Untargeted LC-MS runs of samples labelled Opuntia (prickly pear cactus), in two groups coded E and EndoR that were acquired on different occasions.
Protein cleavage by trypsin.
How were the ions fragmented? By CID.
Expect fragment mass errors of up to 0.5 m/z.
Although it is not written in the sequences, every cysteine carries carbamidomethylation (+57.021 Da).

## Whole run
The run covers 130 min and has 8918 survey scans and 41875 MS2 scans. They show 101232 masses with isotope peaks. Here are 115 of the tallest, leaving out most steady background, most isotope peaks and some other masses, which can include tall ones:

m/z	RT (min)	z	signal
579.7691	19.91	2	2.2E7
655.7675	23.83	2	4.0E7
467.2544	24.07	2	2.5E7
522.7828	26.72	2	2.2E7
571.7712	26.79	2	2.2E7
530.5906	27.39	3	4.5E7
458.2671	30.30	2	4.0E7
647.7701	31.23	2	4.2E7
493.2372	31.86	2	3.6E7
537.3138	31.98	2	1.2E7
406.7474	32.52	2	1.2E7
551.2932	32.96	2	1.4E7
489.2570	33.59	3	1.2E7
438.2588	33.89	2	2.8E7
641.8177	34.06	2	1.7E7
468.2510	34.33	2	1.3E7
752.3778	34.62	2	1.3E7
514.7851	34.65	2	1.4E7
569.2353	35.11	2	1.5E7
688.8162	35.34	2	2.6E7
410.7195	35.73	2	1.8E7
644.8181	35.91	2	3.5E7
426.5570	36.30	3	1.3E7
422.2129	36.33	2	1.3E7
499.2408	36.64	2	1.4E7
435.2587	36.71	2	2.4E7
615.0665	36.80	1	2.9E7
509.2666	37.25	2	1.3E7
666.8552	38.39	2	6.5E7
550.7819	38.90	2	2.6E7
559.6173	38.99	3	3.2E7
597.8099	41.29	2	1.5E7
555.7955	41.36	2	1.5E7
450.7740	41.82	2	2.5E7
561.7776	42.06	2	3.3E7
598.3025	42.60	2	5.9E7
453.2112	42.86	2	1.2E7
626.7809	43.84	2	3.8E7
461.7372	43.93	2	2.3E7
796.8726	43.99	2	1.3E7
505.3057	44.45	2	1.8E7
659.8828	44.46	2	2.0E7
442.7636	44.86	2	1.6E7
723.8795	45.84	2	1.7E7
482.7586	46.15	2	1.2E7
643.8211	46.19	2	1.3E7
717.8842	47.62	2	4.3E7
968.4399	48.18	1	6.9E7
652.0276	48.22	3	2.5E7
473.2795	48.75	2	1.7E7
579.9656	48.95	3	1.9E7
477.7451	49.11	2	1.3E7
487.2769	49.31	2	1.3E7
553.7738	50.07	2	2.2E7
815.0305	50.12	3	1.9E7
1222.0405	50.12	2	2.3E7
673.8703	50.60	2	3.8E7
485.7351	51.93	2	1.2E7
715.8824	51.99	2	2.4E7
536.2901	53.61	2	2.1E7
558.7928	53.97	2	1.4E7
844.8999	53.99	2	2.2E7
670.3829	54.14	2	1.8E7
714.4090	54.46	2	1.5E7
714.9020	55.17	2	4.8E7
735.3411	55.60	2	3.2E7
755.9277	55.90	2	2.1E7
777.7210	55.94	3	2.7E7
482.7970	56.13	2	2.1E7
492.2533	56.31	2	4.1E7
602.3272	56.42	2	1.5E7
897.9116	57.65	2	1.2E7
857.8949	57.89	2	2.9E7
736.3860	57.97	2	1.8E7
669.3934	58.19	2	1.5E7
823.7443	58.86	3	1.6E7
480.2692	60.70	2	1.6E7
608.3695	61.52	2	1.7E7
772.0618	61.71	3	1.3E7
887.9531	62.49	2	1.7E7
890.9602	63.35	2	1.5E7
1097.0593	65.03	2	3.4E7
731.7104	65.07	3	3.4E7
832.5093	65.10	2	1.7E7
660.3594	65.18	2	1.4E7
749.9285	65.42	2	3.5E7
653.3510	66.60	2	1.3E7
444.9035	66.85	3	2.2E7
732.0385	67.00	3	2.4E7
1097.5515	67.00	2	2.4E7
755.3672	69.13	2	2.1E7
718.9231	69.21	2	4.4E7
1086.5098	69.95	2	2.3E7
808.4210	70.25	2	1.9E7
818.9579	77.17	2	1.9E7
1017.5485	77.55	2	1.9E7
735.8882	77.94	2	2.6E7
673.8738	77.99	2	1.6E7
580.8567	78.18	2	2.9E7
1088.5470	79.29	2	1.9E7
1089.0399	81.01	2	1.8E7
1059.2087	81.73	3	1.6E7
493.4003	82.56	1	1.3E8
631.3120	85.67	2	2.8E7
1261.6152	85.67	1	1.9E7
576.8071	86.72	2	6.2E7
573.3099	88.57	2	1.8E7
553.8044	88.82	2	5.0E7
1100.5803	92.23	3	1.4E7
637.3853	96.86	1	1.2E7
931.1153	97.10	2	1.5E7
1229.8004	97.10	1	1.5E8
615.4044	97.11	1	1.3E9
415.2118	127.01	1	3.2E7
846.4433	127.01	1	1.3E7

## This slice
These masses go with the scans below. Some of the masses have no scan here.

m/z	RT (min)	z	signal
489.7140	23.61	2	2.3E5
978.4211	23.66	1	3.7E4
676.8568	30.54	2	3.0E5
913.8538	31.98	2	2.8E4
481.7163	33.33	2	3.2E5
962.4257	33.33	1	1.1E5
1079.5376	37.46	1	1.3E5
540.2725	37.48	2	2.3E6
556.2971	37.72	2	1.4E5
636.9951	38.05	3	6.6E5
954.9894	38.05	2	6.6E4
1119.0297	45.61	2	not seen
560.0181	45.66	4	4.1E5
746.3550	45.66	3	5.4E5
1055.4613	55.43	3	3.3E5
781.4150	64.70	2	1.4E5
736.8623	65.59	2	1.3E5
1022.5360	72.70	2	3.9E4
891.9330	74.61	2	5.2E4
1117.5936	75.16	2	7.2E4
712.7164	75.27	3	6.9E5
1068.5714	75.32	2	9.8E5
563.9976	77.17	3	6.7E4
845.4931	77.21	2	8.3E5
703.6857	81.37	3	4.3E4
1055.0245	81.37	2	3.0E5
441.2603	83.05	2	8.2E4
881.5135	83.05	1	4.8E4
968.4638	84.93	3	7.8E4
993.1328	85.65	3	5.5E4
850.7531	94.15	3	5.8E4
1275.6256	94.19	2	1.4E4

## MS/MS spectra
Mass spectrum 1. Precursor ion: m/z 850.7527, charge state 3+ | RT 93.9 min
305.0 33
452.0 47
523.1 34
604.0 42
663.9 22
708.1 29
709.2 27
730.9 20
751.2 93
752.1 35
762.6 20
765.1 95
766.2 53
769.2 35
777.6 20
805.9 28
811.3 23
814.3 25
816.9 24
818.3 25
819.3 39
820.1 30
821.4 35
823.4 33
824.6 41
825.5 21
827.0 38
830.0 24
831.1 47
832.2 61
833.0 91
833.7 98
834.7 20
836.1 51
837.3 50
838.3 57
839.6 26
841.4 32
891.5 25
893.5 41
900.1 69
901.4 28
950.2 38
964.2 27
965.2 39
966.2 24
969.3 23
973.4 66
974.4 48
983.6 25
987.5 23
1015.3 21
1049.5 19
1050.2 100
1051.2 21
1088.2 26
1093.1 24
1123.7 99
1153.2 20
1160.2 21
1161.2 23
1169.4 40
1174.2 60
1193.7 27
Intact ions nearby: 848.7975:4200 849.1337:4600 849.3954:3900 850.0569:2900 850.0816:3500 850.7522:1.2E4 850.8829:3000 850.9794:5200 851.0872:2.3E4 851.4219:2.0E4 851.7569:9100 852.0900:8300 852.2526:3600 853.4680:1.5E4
Sequence: VLYEVFPMSFLMEQAGGQAFTGK
Est. probability: 0.99
Explained peaks:
m/z 305.0: y3
m/z 452.0: y4
m/z 523.1: y5
m/z 663.9: b11(2+)
m/z 708.1: y7
m/z 751.2: b6
m/z 752.1: b6 iso1
m/z 765.1: y8
m/z 766.2: y8 iso1
m/z 836.1: y9
m/z 893.5: b15(2+)
m/z 900.1: y17(2+)
m/z 950.2: b17(2+)
m/z 964.2: y10
m/z 1050.2: b19(2+)
m/z 1088.2: y20(2+)
m/z 1123.7: b20(2+)
m/z 1169.4: y21(2+)
m/z 1174.2: b21(2+)

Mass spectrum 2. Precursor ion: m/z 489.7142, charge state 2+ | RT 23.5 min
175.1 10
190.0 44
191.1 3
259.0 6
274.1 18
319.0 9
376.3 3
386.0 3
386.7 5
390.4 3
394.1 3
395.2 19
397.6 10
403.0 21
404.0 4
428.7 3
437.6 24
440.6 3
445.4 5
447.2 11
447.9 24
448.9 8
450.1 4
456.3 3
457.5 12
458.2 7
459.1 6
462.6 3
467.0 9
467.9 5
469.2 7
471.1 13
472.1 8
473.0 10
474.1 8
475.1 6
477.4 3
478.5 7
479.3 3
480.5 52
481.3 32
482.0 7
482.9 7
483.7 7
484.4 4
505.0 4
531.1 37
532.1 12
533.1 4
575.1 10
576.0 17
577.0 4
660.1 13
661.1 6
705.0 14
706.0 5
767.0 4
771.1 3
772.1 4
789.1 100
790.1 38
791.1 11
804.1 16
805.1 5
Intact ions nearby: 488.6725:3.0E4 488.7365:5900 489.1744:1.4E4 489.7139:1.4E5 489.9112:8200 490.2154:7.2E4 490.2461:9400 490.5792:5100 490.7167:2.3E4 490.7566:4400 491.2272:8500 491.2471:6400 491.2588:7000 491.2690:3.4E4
Sequence: (+42.01)-M(+15.99)EEGAEVR
Est. probability: 0.99
Explained peaks:
m/z 175.1: y1
m/z 190.0: b1
m/z 274.1: y2
m/z 319.0: b2
m/z 395.2: y7(2+)
m/z 403.0: y3
m/z 404.0: y3 iso1
m/z 447.9: b3
m/z 448.9: b3 iso1
m/z 480.5: prec-H2O(2+)
m/z 505.0: b4
m/z 531.1: y5
m/z 532.1: y5 iso1
m/z 576.0: b5
m/z 577.0: b5 iso1
m/z 660.1: y6
m/z 661.1: y6 iso1
m/z 705.0: b6
m/z 706.0: b6 iso1
m/z 789.1: y7
m/z 790.1: y7 iso1
m/z 804.1: b7
m/z 805.1: b7 iso1

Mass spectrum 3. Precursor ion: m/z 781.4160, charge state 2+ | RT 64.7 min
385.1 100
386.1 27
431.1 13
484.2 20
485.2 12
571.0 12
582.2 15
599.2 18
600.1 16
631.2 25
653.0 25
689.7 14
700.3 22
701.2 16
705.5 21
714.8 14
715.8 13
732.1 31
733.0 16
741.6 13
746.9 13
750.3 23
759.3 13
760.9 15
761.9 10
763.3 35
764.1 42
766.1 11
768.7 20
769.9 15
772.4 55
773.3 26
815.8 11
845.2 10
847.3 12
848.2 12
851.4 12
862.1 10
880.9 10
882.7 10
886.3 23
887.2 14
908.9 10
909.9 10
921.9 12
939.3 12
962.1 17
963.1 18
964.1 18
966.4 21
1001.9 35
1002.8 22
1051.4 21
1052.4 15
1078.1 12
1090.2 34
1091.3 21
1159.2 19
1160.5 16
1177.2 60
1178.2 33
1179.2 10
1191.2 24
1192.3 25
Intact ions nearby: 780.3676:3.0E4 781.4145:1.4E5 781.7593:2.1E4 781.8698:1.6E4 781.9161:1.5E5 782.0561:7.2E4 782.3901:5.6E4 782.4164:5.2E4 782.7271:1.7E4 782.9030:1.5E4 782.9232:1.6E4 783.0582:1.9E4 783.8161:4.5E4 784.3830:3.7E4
Sequence: GSIITGADFTDVPLR
Est. probability: 0.99
Explained peaks:
m/z 385.1: y3
m/z 386.1: y3 iso1
m/z 484.2: y4
m/z 582.2: b7-H2O or y5-NH3
m/z 599.2: y5
m/z 700.3: y6
m/z 772.4: prec-H2O(2+)
m/z 847.3: y7
m/z 862.1: b9
m/z 962.1: y8
m/z 1078.1: b11
m/z 1090.2: y10
m/z 1091.3: y10 iso1
m/z 1177.2: b12
m/z 1178.2: b12 iso1
m/z 1191.2: y11

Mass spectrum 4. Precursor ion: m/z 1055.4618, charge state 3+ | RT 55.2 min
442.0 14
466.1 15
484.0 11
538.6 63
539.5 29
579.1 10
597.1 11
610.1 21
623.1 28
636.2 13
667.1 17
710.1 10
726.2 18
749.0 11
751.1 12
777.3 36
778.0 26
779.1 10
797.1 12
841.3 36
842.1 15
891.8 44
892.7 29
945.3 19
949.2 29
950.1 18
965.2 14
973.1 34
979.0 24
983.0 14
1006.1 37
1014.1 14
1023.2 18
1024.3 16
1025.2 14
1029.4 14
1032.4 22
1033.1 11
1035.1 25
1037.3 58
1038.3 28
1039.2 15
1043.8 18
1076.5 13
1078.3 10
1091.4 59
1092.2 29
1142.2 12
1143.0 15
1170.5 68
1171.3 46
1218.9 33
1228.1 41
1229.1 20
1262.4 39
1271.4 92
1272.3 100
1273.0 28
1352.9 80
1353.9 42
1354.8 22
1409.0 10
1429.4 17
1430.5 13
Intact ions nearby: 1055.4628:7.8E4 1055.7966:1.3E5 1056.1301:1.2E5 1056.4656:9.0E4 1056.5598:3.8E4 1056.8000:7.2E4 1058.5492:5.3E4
Sequence: DDTQYSDGTGNLDTGAGYDAAPDIDHLNPR
Est. probability: 0.99
Explained peaks:
m/z 610.1: y11(2+)
m/z 623.1: b5
m/z 636.2: y5
m/z 710.1: b6
m/z 749.0: y13(2+)
m/z 777.3: y14(2+)
m/z 841.3: y16(2+)
m/z 891.8: y17(2+)
m/z 945.3: y27(3+)
m/z 979.0: y28(3+)
m/z 1006.1: y19(2+)
m/z 1076.5: y9
m/z 1091.4: y21(2+)
m/z 1142.2: y22(2+) or b23-H2O(2+)
m/z 1170.5: y23(2+)
m/z 1228.1: y24(2+)
m/z 1271.4: y25(2+)
m/z 1352.9: y26(2+)

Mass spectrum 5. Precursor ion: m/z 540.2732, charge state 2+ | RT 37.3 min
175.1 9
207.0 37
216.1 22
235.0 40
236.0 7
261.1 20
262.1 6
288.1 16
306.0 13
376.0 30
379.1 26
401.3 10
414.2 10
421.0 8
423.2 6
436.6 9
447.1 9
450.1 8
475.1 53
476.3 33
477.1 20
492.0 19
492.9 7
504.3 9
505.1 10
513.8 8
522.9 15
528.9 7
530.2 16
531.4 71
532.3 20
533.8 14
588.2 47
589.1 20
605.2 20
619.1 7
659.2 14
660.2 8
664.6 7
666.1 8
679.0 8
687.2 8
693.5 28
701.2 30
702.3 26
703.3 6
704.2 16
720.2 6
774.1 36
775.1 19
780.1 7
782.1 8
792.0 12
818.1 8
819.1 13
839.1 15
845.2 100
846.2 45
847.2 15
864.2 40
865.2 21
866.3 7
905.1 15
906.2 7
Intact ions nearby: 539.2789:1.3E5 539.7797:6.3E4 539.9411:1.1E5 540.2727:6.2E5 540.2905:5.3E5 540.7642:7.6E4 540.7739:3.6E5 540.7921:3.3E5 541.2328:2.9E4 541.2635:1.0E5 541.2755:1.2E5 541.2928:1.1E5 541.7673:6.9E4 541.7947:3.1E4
Sequence: AYADEELIR
Est. probability: 0.99
Explained peaks:
m/z 175.1: y1
m/z 207.0: a2
m/z 235.0: b2
m/z 288.1: y2
m/z 306.0: b3
m/z 401.3: y3
m/z 421.0: b4
m/z 423.2: y7(2+)
m/z 530.2: y4
m/z 531.4: prec-H2O(2+)
m/z 659.2: y5
m/z 660.2: y5 iso1
m/z 679.0: b6
m/z 774.1: y6
m/z 775.1: y6 iso1
m/z 792.0: b7
m/z 845.2: y7
m/z 846.2: y7 iso1
m/z 905.1: b8
m/z 906.2: b8 iso1

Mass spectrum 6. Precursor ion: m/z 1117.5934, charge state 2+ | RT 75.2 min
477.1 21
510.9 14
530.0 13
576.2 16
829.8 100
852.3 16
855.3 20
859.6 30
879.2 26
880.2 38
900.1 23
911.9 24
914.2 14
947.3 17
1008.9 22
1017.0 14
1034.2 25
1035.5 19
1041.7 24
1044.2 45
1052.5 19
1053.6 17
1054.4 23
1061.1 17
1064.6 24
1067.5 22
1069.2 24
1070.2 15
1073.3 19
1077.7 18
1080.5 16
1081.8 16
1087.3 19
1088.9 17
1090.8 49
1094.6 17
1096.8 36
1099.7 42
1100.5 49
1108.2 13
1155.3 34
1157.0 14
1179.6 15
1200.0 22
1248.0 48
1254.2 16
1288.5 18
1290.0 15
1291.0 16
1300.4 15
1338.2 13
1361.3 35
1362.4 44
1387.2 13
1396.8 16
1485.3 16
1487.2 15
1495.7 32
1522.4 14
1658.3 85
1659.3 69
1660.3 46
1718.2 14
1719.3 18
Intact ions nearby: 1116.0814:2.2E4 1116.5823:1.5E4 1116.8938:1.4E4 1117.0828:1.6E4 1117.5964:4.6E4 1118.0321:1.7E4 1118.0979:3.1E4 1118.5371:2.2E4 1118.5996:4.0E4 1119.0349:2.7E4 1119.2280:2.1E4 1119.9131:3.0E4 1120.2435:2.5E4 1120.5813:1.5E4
Sequence: SILYVPSIAQQGNNDIINFK
Est. probability: 0.90
Explained peaks:
m/z 477.1: b4
m/z 576.2: b5
m/z 829.8: y15(2+)
m/z 855.3: b8-H2O
m/z 879.2: y16(2+)
m/z 1034.2: y9
m/z 1054.4: b10-H2O
m/z 1108.2: prec-H2O(2+)
m/z 1361.3: y12

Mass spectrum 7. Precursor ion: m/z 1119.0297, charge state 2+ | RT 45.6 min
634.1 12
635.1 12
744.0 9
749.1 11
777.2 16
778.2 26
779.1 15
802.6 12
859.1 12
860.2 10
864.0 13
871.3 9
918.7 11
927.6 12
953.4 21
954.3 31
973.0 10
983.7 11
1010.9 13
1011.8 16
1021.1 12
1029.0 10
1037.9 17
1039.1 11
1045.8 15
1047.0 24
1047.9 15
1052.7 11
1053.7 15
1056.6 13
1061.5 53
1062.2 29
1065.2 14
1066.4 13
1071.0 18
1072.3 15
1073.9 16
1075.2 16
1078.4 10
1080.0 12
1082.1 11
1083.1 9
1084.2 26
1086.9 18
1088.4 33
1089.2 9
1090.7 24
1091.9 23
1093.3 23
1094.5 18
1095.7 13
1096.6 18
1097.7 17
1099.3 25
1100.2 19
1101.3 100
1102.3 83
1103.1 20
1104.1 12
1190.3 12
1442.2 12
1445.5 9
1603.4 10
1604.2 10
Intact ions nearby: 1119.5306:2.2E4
Sequence: DGVLICHHDVNLDDTSDIAK
Est. probability: 0.99
Explained peaks:
m/z 954.3: b17(2+)
m/z 983.7: y17(2+)
m/z 1061.5: y19(2+)

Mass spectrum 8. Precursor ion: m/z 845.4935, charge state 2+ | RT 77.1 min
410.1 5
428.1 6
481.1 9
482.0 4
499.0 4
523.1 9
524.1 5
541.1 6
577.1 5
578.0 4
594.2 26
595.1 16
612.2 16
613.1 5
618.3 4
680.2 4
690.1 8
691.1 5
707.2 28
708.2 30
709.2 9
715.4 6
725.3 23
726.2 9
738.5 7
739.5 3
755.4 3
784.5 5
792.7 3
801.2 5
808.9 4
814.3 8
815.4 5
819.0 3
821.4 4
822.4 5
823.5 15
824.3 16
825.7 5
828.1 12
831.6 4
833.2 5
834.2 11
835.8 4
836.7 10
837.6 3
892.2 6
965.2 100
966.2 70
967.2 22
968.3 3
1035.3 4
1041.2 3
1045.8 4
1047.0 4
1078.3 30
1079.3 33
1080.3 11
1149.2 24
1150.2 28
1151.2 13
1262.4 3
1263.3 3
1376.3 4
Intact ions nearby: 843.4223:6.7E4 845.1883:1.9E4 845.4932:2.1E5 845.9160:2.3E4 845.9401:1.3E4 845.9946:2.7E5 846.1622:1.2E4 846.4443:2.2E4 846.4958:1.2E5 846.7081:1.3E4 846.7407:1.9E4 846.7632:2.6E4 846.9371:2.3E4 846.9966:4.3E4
Sequence: ITVNLALPYSSLLASK
Est. probability: 0.99
Explained peaks:
m/z 410.1: b4-H2O
m/z 428.1: b4
m/z 523.1: b5-H2O
m/z 541.1: b5
m/z 594.2: b6-H2O
m/z 612.2: b6
m/z 613.1: b6 iso1
m/z 618.3: y6
m/z 707.2: b7-H2O
m/z 708.2: b7-NH3
m/z 709.2: b7-NH3 iso1
m/z 725.3: b7
m/z 726.2: b7 iso1
m/z 822.4: b8
m/z 965.2: y9
m/z 966.2: y9 iso1
m/z 1078.3: y10
m/z 1149.2: y11
m/z 1262.4: y12
m/z 1263.3: y12 iso1

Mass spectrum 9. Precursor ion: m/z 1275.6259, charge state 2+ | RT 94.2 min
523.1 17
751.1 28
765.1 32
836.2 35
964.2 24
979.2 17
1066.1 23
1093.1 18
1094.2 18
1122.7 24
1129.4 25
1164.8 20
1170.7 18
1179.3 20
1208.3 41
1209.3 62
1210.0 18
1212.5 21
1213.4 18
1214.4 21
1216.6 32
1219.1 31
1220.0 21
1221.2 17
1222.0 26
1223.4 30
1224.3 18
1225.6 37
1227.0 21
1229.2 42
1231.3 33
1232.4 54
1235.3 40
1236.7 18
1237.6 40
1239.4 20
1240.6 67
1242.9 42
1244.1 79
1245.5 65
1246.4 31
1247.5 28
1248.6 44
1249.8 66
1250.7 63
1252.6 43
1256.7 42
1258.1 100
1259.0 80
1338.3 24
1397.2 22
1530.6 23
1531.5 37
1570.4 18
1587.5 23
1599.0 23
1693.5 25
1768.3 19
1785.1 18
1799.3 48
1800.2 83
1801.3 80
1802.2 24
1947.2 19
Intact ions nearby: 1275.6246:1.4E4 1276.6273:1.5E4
The same neutral mass as scan 1, at another charge and at about the same time. Shared peaks include that scan's b6, y5, y8, y9 and y10.
Sequence: VLYEVFPMSFLMEQAGGQAFTGK
Est. probability: 0.90
Explained peaks:
m/z 523.1: y5
m/z 751.1: b6
m/z 765.1: y8
m/z 836.2: y9
m/z 964.2: y10
m/z 979.2: b8
m/z 1066.1: b9
m/z 1093.1: y11

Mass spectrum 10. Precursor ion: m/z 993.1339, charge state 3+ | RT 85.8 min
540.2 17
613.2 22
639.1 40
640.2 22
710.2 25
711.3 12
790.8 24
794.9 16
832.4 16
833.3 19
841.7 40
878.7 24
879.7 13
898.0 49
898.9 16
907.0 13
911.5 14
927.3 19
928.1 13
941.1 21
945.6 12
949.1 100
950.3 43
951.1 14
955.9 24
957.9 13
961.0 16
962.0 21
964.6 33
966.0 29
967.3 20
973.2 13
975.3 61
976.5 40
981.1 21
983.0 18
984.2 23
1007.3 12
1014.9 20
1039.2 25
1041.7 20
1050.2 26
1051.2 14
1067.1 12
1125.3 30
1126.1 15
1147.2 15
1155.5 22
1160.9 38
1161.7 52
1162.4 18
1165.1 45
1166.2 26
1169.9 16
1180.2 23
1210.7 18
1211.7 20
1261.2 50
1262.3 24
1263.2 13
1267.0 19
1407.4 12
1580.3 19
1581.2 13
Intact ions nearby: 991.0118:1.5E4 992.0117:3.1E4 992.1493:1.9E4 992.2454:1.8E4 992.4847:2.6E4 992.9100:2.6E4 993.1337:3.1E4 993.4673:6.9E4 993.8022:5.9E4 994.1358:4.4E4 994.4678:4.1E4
Sequence: GGAAAVLVADDVDEALITMDTPEEDSSSAK
Est. probability: 0.90
Explained peaks:
m/z 540.2: b7
m/z 639.1: b8
m/z 640.2: b8 iso1
m/z 710.2: b9
m/z 711.3: b9 iso1
m/z 790.8: b17(2+)
m/z 832.4: b18-H2O(2+)
m/z 841.7: b18(2+)
m/z 898.0: b19-H2O(2+)
m/z 907.0: b19(2+)
m/z 949.1: y9
m/z 950.3: y9 iso1
m/z 964.6: b20(2+)
m/z 1014.9: b21(2+)
m/z 1039.2: b12
m/z 1050.2: y10
m/z 1051.2: y10 iso1
m/z 1125.3: y21-H2O(2+)
m/z 1147.2: y11-H2O
m/z 1160.9: y22-H2O(2+)
m/z 1165.1: y11
m/z 1166.2: y11 iso1
m/z 1169.9: y22(2+)

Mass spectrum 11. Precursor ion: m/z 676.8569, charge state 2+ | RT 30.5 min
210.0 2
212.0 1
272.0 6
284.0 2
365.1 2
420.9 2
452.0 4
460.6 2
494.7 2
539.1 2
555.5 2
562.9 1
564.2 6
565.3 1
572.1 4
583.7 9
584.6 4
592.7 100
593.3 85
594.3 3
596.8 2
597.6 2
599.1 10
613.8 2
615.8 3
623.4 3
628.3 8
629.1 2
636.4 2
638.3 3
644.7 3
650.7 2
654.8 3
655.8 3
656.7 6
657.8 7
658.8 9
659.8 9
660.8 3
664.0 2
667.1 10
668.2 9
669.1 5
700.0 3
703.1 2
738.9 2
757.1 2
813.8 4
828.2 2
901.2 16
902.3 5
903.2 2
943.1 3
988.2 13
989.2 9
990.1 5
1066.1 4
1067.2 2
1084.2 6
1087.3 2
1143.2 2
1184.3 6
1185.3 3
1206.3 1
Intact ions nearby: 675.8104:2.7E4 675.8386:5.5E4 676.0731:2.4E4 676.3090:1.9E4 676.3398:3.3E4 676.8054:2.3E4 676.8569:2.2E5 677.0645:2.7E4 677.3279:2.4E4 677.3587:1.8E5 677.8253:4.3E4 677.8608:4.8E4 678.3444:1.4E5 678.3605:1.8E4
Sequence: PAPVSPTNEELAK
Est. probability: 0.99
Explained peaks:
m/z 365.1: b4
m/z 452.0: b5
m/z 572.1: y5-NH3
m/z 583.7: y11-H2O(2+)
m/z 592.7: y11(2+)
m/z 628.3: y12(2+)
m/z 901.2: y8
m/z 902.3: y8 iso1
m/z 988.2: y9
m/z 989.2: y9 iso1
m/z 1184.3: y11
m/z 1185.3: y11 iso1

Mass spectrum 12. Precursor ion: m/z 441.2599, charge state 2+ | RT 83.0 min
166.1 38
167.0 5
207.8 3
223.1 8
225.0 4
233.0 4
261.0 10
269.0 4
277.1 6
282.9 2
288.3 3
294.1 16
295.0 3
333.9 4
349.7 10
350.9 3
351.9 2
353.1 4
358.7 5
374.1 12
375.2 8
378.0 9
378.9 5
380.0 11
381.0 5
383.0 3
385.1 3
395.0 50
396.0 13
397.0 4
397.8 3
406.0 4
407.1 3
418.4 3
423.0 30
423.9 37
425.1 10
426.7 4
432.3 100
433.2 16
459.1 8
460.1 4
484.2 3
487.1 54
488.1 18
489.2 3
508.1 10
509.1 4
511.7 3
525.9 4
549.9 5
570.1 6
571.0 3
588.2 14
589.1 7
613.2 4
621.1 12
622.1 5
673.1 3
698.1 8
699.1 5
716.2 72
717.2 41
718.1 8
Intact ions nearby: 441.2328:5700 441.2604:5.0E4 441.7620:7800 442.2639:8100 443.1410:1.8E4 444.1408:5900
Sequence: IFILTQF
Est. probability: 0.98
Explained peaks:
m/z 166.1: y1
m/z 233.0: a2
m/z 261.0: b2
m/z 294.1: y2
m/z 374.1: b3
m/z 378.0: y3-NH3
m/z 395.0: y3
m/z 396.0: y3 iso1
m/z 432.3: prec-H2O(2+)
m/z 459.1: a4
m/z 487.1: b4
m/z 488.1: b4 iso1
m/z 508.1: y4
m/z 509.1: y4 iso1
m/z 570.1: b5-H2O
m/z 571.0: b5-H2O iso1
m/z 588.2: b5
m/z 621.1: y5
m/z 622.1: y5 iso1
m/z 716.2: b6
m/z 717.2: b6 iso1

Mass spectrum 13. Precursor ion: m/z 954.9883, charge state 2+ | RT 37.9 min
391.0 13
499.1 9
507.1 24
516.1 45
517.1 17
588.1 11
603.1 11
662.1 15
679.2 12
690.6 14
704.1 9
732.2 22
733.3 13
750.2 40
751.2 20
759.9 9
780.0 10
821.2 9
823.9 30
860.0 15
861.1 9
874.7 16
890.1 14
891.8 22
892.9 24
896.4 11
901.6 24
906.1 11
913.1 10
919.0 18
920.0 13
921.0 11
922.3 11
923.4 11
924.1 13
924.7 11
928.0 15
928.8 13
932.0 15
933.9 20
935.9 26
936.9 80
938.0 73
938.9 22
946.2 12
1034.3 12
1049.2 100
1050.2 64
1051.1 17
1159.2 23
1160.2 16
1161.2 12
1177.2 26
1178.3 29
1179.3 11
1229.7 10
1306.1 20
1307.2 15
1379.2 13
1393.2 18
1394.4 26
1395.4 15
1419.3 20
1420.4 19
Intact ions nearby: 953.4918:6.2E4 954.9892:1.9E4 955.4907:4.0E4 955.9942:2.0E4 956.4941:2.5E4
Sequence: VYGAVLEKPSDAYPNASK
Est. probability: 0.99
Explained peaks:
m/z 391.0: b4
m/z 516.1: y5
m/z 517.1: y5 iso1
m/z 603.1: b6
m/z 679.2: y6
m/z 704.1: a7
m/z 732.2: b7
m/z 733.3: b7 iso1
m/z 750.2: y7
m/z 751.2: y7 iso1
m/z 823.9: y16(2+)
m/z 1049.2: y10
m/z 1050.2: y10 iso1
m/z 1159.2: b11
m/z 1160.2: b11 iso1
m/z 1177.2: y11
m/z 1306.1: y12
m/z 1307.2: y12 iso1
m/z 1393.2: b13
m/z 1419.3: y13
m/z 1420.4: y13 iso1

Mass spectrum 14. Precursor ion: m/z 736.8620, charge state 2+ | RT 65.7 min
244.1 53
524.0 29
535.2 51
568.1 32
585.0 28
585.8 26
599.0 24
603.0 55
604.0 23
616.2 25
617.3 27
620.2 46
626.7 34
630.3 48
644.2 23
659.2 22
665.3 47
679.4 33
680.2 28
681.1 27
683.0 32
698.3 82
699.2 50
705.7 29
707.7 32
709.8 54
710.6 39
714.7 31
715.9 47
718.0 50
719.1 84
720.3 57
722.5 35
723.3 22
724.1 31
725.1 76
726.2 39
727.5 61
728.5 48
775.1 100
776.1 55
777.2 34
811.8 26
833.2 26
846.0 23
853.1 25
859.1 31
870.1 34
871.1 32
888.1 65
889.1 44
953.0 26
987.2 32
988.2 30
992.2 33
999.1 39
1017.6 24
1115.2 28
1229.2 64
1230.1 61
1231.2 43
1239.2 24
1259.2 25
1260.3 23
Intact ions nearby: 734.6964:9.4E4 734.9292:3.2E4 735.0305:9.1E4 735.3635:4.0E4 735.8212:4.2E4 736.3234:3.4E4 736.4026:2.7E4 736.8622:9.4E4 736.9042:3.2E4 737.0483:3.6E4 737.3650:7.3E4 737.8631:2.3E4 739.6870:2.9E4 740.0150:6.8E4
Sequence: ANNWVIGDPFDPK
Est. probability: 0.99
Explained peaks:
m/z 244.1: y2
m/z 568.1: b5-NH3
m/z 585.0: b5
m/z 603.0: y5
m/z 604.0: y5 iso1
m/z 644.2: y11(2+)
m/z 698.3: b6
m/z 718.0: y6
m/z 727.5: prec-H2O(2+)
m/z 775.1: y7
m/z 776.1: y7 iso1
m/z 853.1: b8-NH3
m/z 870.1: b8
m/z 888.1: y8
m/z 889.1: y8 iso1
m/z 987.2: y9
m/z 1229.2: b11
m/z 1230.1: b11 iso1

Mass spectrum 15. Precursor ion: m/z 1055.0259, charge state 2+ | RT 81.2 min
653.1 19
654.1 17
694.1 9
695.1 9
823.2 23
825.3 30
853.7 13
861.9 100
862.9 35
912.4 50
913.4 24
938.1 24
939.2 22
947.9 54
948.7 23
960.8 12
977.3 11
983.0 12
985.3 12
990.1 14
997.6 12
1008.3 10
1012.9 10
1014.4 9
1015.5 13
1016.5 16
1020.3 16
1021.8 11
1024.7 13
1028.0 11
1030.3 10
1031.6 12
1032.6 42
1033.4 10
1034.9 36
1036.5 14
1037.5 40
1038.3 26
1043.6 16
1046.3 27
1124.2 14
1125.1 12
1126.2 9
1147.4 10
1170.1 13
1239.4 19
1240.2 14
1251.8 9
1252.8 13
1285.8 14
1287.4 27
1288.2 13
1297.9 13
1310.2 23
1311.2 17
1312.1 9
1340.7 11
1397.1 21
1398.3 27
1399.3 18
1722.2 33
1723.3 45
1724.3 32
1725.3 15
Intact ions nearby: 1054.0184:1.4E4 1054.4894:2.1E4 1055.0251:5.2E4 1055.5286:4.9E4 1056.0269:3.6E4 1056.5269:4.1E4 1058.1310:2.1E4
Sequence: TIATPDLSADWDGIYETLK
Est. probability: 0.99
Explained peaks:
m/z 653.1: y5
m/z 694.1: b7-H2O
m/z 823.2: y7
m/z 861.9: y15(2+)
m/z 912.4: y16(2+)
m/z 938.1: y8
m/z 947.9: y17(2+)
m/z 985.3: b10
m/z 1124.2: y9
m/z 1125.1: y9 iso1
m/z 1239.4: y10
m/z 1310.2: y11
m/z 1311.2: y11 iso1

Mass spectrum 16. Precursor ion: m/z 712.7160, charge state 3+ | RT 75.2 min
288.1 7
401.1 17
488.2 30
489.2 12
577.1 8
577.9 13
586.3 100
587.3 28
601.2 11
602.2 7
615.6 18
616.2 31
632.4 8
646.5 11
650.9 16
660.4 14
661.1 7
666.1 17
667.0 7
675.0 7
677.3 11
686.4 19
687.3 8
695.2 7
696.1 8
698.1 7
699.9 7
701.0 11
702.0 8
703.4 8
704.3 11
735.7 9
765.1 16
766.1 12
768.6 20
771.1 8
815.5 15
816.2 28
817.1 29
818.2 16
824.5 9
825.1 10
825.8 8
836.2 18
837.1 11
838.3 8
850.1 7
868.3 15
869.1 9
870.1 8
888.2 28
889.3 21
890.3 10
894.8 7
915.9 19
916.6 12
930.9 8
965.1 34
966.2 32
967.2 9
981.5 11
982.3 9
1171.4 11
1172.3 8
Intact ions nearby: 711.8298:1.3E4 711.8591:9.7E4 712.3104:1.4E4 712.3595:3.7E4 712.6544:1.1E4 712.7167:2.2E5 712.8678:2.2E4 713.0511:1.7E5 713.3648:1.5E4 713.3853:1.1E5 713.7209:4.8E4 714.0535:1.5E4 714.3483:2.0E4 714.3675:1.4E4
Sequence: FQQVYVAEPSVADTISILR
Est. probability: 0.99
Explained peaks:
m/z 288.1: y2
m/z 401.1: y3
m/z 488.2: y4
m/z 489.2: y4 iso1
m/z 586.3: y11(2+)
m/z 601.2: y5
m/z 616.2: b11-H2O(2+) or b11-NH3(2+)
m/z 650.9: y12(2+)
m/z 660.4: b12(2+)
m/z 666.1: b5
m/z 667.0: b5 iso1
m/z 686.4: y13(2+)
m/z 735.7: y14(2+)
m/z 765.1: b6
m/z 768.6: b14(2+)
m/z 817.1: y7 or y15(2+)
m/z 825.1: b15(2+)
m/z 836.2: b7
m/z 837.1: b7 iso1
m/z 868.3: b16(2+)
m/z 888.2: y8
m/z 915.9: b17-H2O(2+)
m/z 930.9: y17(2+)
m/z 965.1: b8
m/z 981.5: b18(2+)
m/z 1171.4: y11
m/z 1172.3: y11 iso1

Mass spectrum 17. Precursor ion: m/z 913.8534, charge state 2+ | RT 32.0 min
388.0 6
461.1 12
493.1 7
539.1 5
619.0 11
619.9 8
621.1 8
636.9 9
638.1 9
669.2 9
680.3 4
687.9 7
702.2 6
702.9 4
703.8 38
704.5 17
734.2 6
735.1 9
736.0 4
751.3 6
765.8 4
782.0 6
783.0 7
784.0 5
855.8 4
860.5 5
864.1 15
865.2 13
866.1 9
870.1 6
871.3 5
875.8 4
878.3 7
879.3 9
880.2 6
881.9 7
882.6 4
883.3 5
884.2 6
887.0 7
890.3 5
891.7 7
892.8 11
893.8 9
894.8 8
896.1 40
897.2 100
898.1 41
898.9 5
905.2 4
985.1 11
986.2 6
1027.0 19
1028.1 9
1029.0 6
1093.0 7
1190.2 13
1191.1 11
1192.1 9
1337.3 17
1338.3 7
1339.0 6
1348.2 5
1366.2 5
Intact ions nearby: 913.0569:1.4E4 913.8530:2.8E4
Sequence: ETENYYYENCPGCK
Est. probability: 0.95
Explained peaks:
m/z 461.1: y4
m/z 619.0: b5-H2O
m/z 621.1: y5
m/z 636.9: b5
m/z 734.2: y11(2+)
m/z 735.1: y6
m/z 736.0: y6 iso1
m/z 782.0: b6-H2O
m/z 783.0: b6-NH3
m/z 864.1: y7
m/z 1190.2: y9
m/z 1191.1: y9 iso1
m/z 1348.2: b10-H2O
m/z 1366.2: b10

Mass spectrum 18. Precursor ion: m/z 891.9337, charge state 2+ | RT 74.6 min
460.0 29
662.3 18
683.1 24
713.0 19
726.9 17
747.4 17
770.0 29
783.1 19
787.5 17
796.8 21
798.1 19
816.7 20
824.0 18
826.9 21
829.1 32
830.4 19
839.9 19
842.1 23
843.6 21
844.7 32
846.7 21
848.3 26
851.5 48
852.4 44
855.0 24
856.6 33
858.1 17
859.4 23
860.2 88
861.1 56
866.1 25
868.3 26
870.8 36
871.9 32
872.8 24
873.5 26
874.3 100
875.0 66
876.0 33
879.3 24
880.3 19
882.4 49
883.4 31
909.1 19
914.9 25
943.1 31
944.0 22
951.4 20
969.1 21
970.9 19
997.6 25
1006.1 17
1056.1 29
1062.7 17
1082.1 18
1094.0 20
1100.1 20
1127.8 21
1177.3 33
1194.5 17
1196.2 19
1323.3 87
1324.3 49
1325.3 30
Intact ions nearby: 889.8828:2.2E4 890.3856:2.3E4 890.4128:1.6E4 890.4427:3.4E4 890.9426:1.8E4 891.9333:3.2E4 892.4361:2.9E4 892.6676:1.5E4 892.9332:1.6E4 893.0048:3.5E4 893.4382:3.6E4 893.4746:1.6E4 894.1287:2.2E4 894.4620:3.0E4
Sequence: MNLTPVALMEGTCFAK
Est. probability: 0.90
Explained peaks:
m/z 460.0: b4
m/z 662.3: y12(2+)
m/z 683.1: y6
m/z 882.4: prec-H2O(2+)
m/z 943.1: y8
m/z 944.0: y8 iso1
m/z 1056.1: y9
m/z 1100.1: b10
m/z 1323.3: y12
m/z 1324.3: y12 iso1

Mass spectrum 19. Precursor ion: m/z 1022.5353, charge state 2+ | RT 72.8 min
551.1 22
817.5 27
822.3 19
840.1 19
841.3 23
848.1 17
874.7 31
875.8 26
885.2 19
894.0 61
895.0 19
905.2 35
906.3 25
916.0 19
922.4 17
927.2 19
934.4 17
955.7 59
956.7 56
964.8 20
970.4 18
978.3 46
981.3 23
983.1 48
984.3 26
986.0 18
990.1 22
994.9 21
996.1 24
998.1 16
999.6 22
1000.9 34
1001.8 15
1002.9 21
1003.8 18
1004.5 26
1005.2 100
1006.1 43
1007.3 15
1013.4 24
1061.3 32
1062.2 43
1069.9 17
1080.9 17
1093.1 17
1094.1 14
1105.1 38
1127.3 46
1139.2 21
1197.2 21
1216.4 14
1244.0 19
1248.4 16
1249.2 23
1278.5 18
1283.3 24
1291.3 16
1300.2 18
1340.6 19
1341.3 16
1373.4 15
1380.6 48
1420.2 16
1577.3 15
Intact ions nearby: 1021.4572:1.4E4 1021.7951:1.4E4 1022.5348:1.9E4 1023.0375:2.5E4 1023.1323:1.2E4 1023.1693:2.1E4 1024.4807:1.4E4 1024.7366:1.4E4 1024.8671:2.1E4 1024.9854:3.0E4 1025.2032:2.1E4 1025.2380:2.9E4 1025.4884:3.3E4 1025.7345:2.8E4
Sequence: AGEPITADDLGVGGALTVLM(+15.99)K
Est. probability: 0.90
Explained peaks:
m/z 551.1: b6-H2O
m/z 848.1: y8
m/z 894.0: y18(2+)
m/z 905.2: y9
m/z 906.3: y9 iso1
m/z 983.1: b10
m/z 984.3: b10 iso1
m/z 1004.5: y10
m/z 1013.4: prec-H2O(2+)
m/z 1061.3: y11
m/z 1139.2: b12

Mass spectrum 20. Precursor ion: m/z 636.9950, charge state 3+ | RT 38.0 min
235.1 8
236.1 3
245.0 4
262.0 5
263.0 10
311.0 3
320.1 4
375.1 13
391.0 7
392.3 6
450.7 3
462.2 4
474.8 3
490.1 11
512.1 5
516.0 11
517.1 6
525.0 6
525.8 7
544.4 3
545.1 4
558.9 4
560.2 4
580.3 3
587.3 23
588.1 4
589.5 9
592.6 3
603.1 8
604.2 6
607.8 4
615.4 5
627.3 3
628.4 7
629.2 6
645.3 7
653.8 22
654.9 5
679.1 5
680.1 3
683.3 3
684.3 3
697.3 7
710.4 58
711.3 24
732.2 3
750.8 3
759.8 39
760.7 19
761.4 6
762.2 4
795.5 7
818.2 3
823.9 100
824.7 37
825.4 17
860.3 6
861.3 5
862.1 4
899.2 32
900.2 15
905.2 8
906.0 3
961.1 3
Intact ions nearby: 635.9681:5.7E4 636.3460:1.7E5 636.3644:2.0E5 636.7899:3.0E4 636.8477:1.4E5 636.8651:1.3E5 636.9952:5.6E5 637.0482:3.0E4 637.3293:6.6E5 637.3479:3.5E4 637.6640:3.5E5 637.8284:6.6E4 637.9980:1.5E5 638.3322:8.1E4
Same neutral mass as scan 13, at another charge and at about the same time. The peaks in common include that scan's b4, y5, y6 and y16(2+).
Sequence: VYGAVLEKPSDAYPNASK
Est. probability: 0.99
Explained peaks:
m/z 235.1: a2
m/z 245.0: b2-H2O
m/z 263.0: b2
m/z 320.1: b3
m/z 391.0: b4
m/z 490.1: b5
m/z 516.0: y5
m/z 589.5: y11(2+)
m/z 653.8: y12(2+)
m/z 679.1: y6
m/z 680.1: y6 iso1
m/z 697.3: b13(2+)
m/z 710.4: y13(2+)
m/z 759.8: y14(2+)
m/z 823.9: y16(2+)
m/z 860.3: b8

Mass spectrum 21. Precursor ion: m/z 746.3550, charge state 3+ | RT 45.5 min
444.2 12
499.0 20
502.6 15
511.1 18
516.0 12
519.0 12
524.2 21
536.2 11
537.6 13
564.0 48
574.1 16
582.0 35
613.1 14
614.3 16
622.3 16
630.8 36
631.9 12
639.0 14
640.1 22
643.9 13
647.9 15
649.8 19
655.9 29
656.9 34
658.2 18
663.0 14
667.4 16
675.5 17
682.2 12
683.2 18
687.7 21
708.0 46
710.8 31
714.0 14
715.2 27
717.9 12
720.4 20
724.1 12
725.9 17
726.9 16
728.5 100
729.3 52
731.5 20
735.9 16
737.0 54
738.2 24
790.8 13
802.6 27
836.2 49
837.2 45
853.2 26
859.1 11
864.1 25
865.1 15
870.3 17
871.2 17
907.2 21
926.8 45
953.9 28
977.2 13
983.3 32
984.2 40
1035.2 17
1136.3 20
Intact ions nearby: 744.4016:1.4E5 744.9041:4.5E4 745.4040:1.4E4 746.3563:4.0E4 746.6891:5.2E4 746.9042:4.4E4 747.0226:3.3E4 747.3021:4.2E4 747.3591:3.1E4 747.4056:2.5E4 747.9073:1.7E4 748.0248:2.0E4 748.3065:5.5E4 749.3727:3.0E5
Sequence: DGVLICHHDVNLDDTSDIAK
Est. probability: 0.99
Explained peaks:
m/z 524.2: b9(2+)
m/z 574.1: b10(2+)
m/z 630.8: b11(2+)
m/z 708.0: y19(3+)
m/z 802.6: b14(2+)
m/z 853.2: b15(2+)
m/z 926.8: y16(2+)
m/z 953.9: b17(2+)
m/z 983.3: y17(2+)

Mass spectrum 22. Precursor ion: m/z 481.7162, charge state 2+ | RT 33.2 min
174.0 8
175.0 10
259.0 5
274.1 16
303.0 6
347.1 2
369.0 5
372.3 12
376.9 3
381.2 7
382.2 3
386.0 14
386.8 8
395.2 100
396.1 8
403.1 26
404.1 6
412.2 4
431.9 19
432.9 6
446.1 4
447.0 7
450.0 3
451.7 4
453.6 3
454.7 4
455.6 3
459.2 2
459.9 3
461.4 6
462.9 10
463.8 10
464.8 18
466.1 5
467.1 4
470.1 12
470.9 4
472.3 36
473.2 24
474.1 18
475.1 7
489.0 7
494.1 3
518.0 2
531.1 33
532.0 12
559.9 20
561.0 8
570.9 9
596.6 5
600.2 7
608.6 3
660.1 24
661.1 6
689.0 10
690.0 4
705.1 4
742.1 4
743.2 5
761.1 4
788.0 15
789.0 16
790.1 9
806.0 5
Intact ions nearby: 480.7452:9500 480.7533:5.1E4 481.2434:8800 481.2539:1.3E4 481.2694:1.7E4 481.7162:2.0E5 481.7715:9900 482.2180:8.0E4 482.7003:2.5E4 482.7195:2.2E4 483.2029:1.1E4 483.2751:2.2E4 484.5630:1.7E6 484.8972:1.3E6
Against scan 2, the neutral mass is about 16.00 Da lighter. Shared peaks include that scan's y1, y2, y3, y5, y6, y7 and y7(2+). Moved by the same mass: scan 2's b1 to 174.0, b2 to 303.0, b3 to 431.9, b4 to 489.0, b5 to 559.9.
Sequence: (+42.01)-MEEGAEVR
Est. probability: 0.99
Explained peaks:
m/z 174.0: b1
m/z 175.0: y1
m/z 274.1: y2
m/z 303.0: b2
m/z 386.0: y3-NH3 or y7-H2O(2+)
m/z 395.2: y7(2+)
m/z 403.1: y3
m/z 431.9: b3
m/z 432.9: b3 iso1
m/z 472.3: prec-H2O(2+)
m/z 489.0: b4
m/z 531.1: y5
m/z 532.0: y5 iso1
m/z 559.9: b5
m/z 561.0: b5 iso1
m/z 660.1: y6
m/z 689.0: b6
m/z 690.0: b6 iso1
m/z 788.0: b7
m/z 789.0: y7
m/z 790.1: y7 iso1

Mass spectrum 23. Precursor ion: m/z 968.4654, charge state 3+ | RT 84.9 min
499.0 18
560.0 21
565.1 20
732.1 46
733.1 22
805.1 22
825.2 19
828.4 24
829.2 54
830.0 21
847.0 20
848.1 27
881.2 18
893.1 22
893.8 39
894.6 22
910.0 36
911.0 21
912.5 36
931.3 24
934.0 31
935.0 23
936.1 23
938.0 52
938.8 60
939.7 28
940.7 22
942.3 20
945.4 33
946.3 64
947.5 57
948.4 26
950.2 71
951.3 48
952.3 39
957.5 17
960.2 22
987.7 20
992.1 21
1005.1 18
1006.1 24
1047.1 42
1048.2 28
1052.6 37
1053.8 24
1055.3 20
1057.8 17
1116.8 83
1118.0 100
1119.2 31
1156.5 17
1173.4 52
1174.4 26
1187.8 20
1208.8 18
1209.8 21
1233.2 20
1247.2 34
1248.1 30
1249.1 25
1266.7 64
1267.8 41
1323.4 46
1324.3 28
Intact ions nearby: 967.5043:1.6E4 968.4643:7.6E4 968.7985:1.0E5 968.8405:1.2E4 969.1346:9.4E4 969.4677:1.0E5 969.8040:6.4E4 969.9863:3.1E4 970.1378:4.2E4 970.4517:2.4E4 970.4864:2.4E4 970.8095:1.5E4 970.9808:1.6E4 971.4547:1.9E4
Sequence: SQQSVMEASGLEPLLTNLASDPDMDVR
Est. probability: 0.90
Explained peaks:
m/z 732.1: y6
m/z 733.1: y6 iso1
m/z 829.2: y15(2+)
m/z 847.0: y7
m/z 893.1: y16(2+) or b17(2+)
m/z 934.0: y8
m/z 935.0: y8 iso1
m/z 950.2: y17(2+) or b18(2+)
m/z 1005.1: y9 or b10
m/z 1187.8: y22(2+)
m/z 1247.2: b12
m/z 1248.1: b12 iso1

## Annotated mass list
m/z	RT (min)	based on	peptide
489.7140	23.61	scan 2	(+42.01)-M(+15.99)EEGAEVR
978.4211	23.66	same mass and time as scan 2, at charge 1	(+42.01)-M(+15.99)EEGAEVR
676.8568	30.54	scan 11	PAPVSPTNEELAK
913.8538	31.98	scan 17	ETENYYYENCPGCK
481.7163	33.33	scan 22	(+42.01)-MEEGAEVR
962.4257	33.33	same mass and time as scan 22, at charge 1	(+42.01)-MEEGAEVR
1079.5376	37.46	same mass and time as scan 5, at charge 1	AYADEELIR
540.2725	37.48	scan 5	AYADEELIR
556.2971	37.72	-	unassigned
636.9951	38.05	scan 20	VYGAVLEKPSDAYPNASK
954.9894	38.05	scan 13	VYGAVLEKPSDAYPNASK
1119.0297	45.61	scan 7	DGVLICHHDVNLDDTSDIAK
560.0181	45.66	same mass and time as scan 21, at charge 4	DGVLICHHDVNLDDTSDIAK
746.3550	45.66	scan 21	DGVLICHHDVNLDDTSDIAK
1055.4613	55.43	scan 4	DDTQYSDGTGNLDTGAGYDAAPDIDHLNPR
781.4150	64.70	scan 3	GSIITGADFTDVPLR
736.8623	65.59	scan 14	ANNWVIGDPFDPK
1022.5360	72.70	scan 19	AGEPITADDLGVGGALTVLM(+15.99)K
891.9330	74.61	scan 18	MNLTPVALMEGTCFAK
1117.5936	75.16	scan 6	SILYVPSIAQQGNNDIINFK
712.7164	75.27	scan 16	FQQVYVAEPSVADTISILR
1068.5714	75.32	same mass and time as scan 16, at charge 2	FQQVYVAEPSVADTISILR
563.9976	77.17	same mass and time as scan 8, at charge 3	ITVNLALPYSSLLASK
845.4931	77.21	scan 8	ITVNLALPYSSLLASK
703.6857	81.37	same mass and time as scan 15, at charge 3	TIATPDLSADWDGIYETLK
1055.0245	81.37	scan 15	TIATPDLSADWDGIYETLK
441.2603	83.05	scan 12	IFILTQF
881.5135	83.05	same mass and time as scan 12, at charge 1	IFILTQF
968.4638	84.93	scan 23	SQQSVMEASGLEPLLTNLASDPDMDVR
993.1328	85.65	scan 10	GGAAAVLVADDVDEALITMDTPEEDSSSAK
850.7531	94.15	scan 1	VLYEVFPMSFLMEQAGGQAFTGK
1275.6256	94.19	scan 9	VLYEVFPMSFLMEQAGGQAFTGK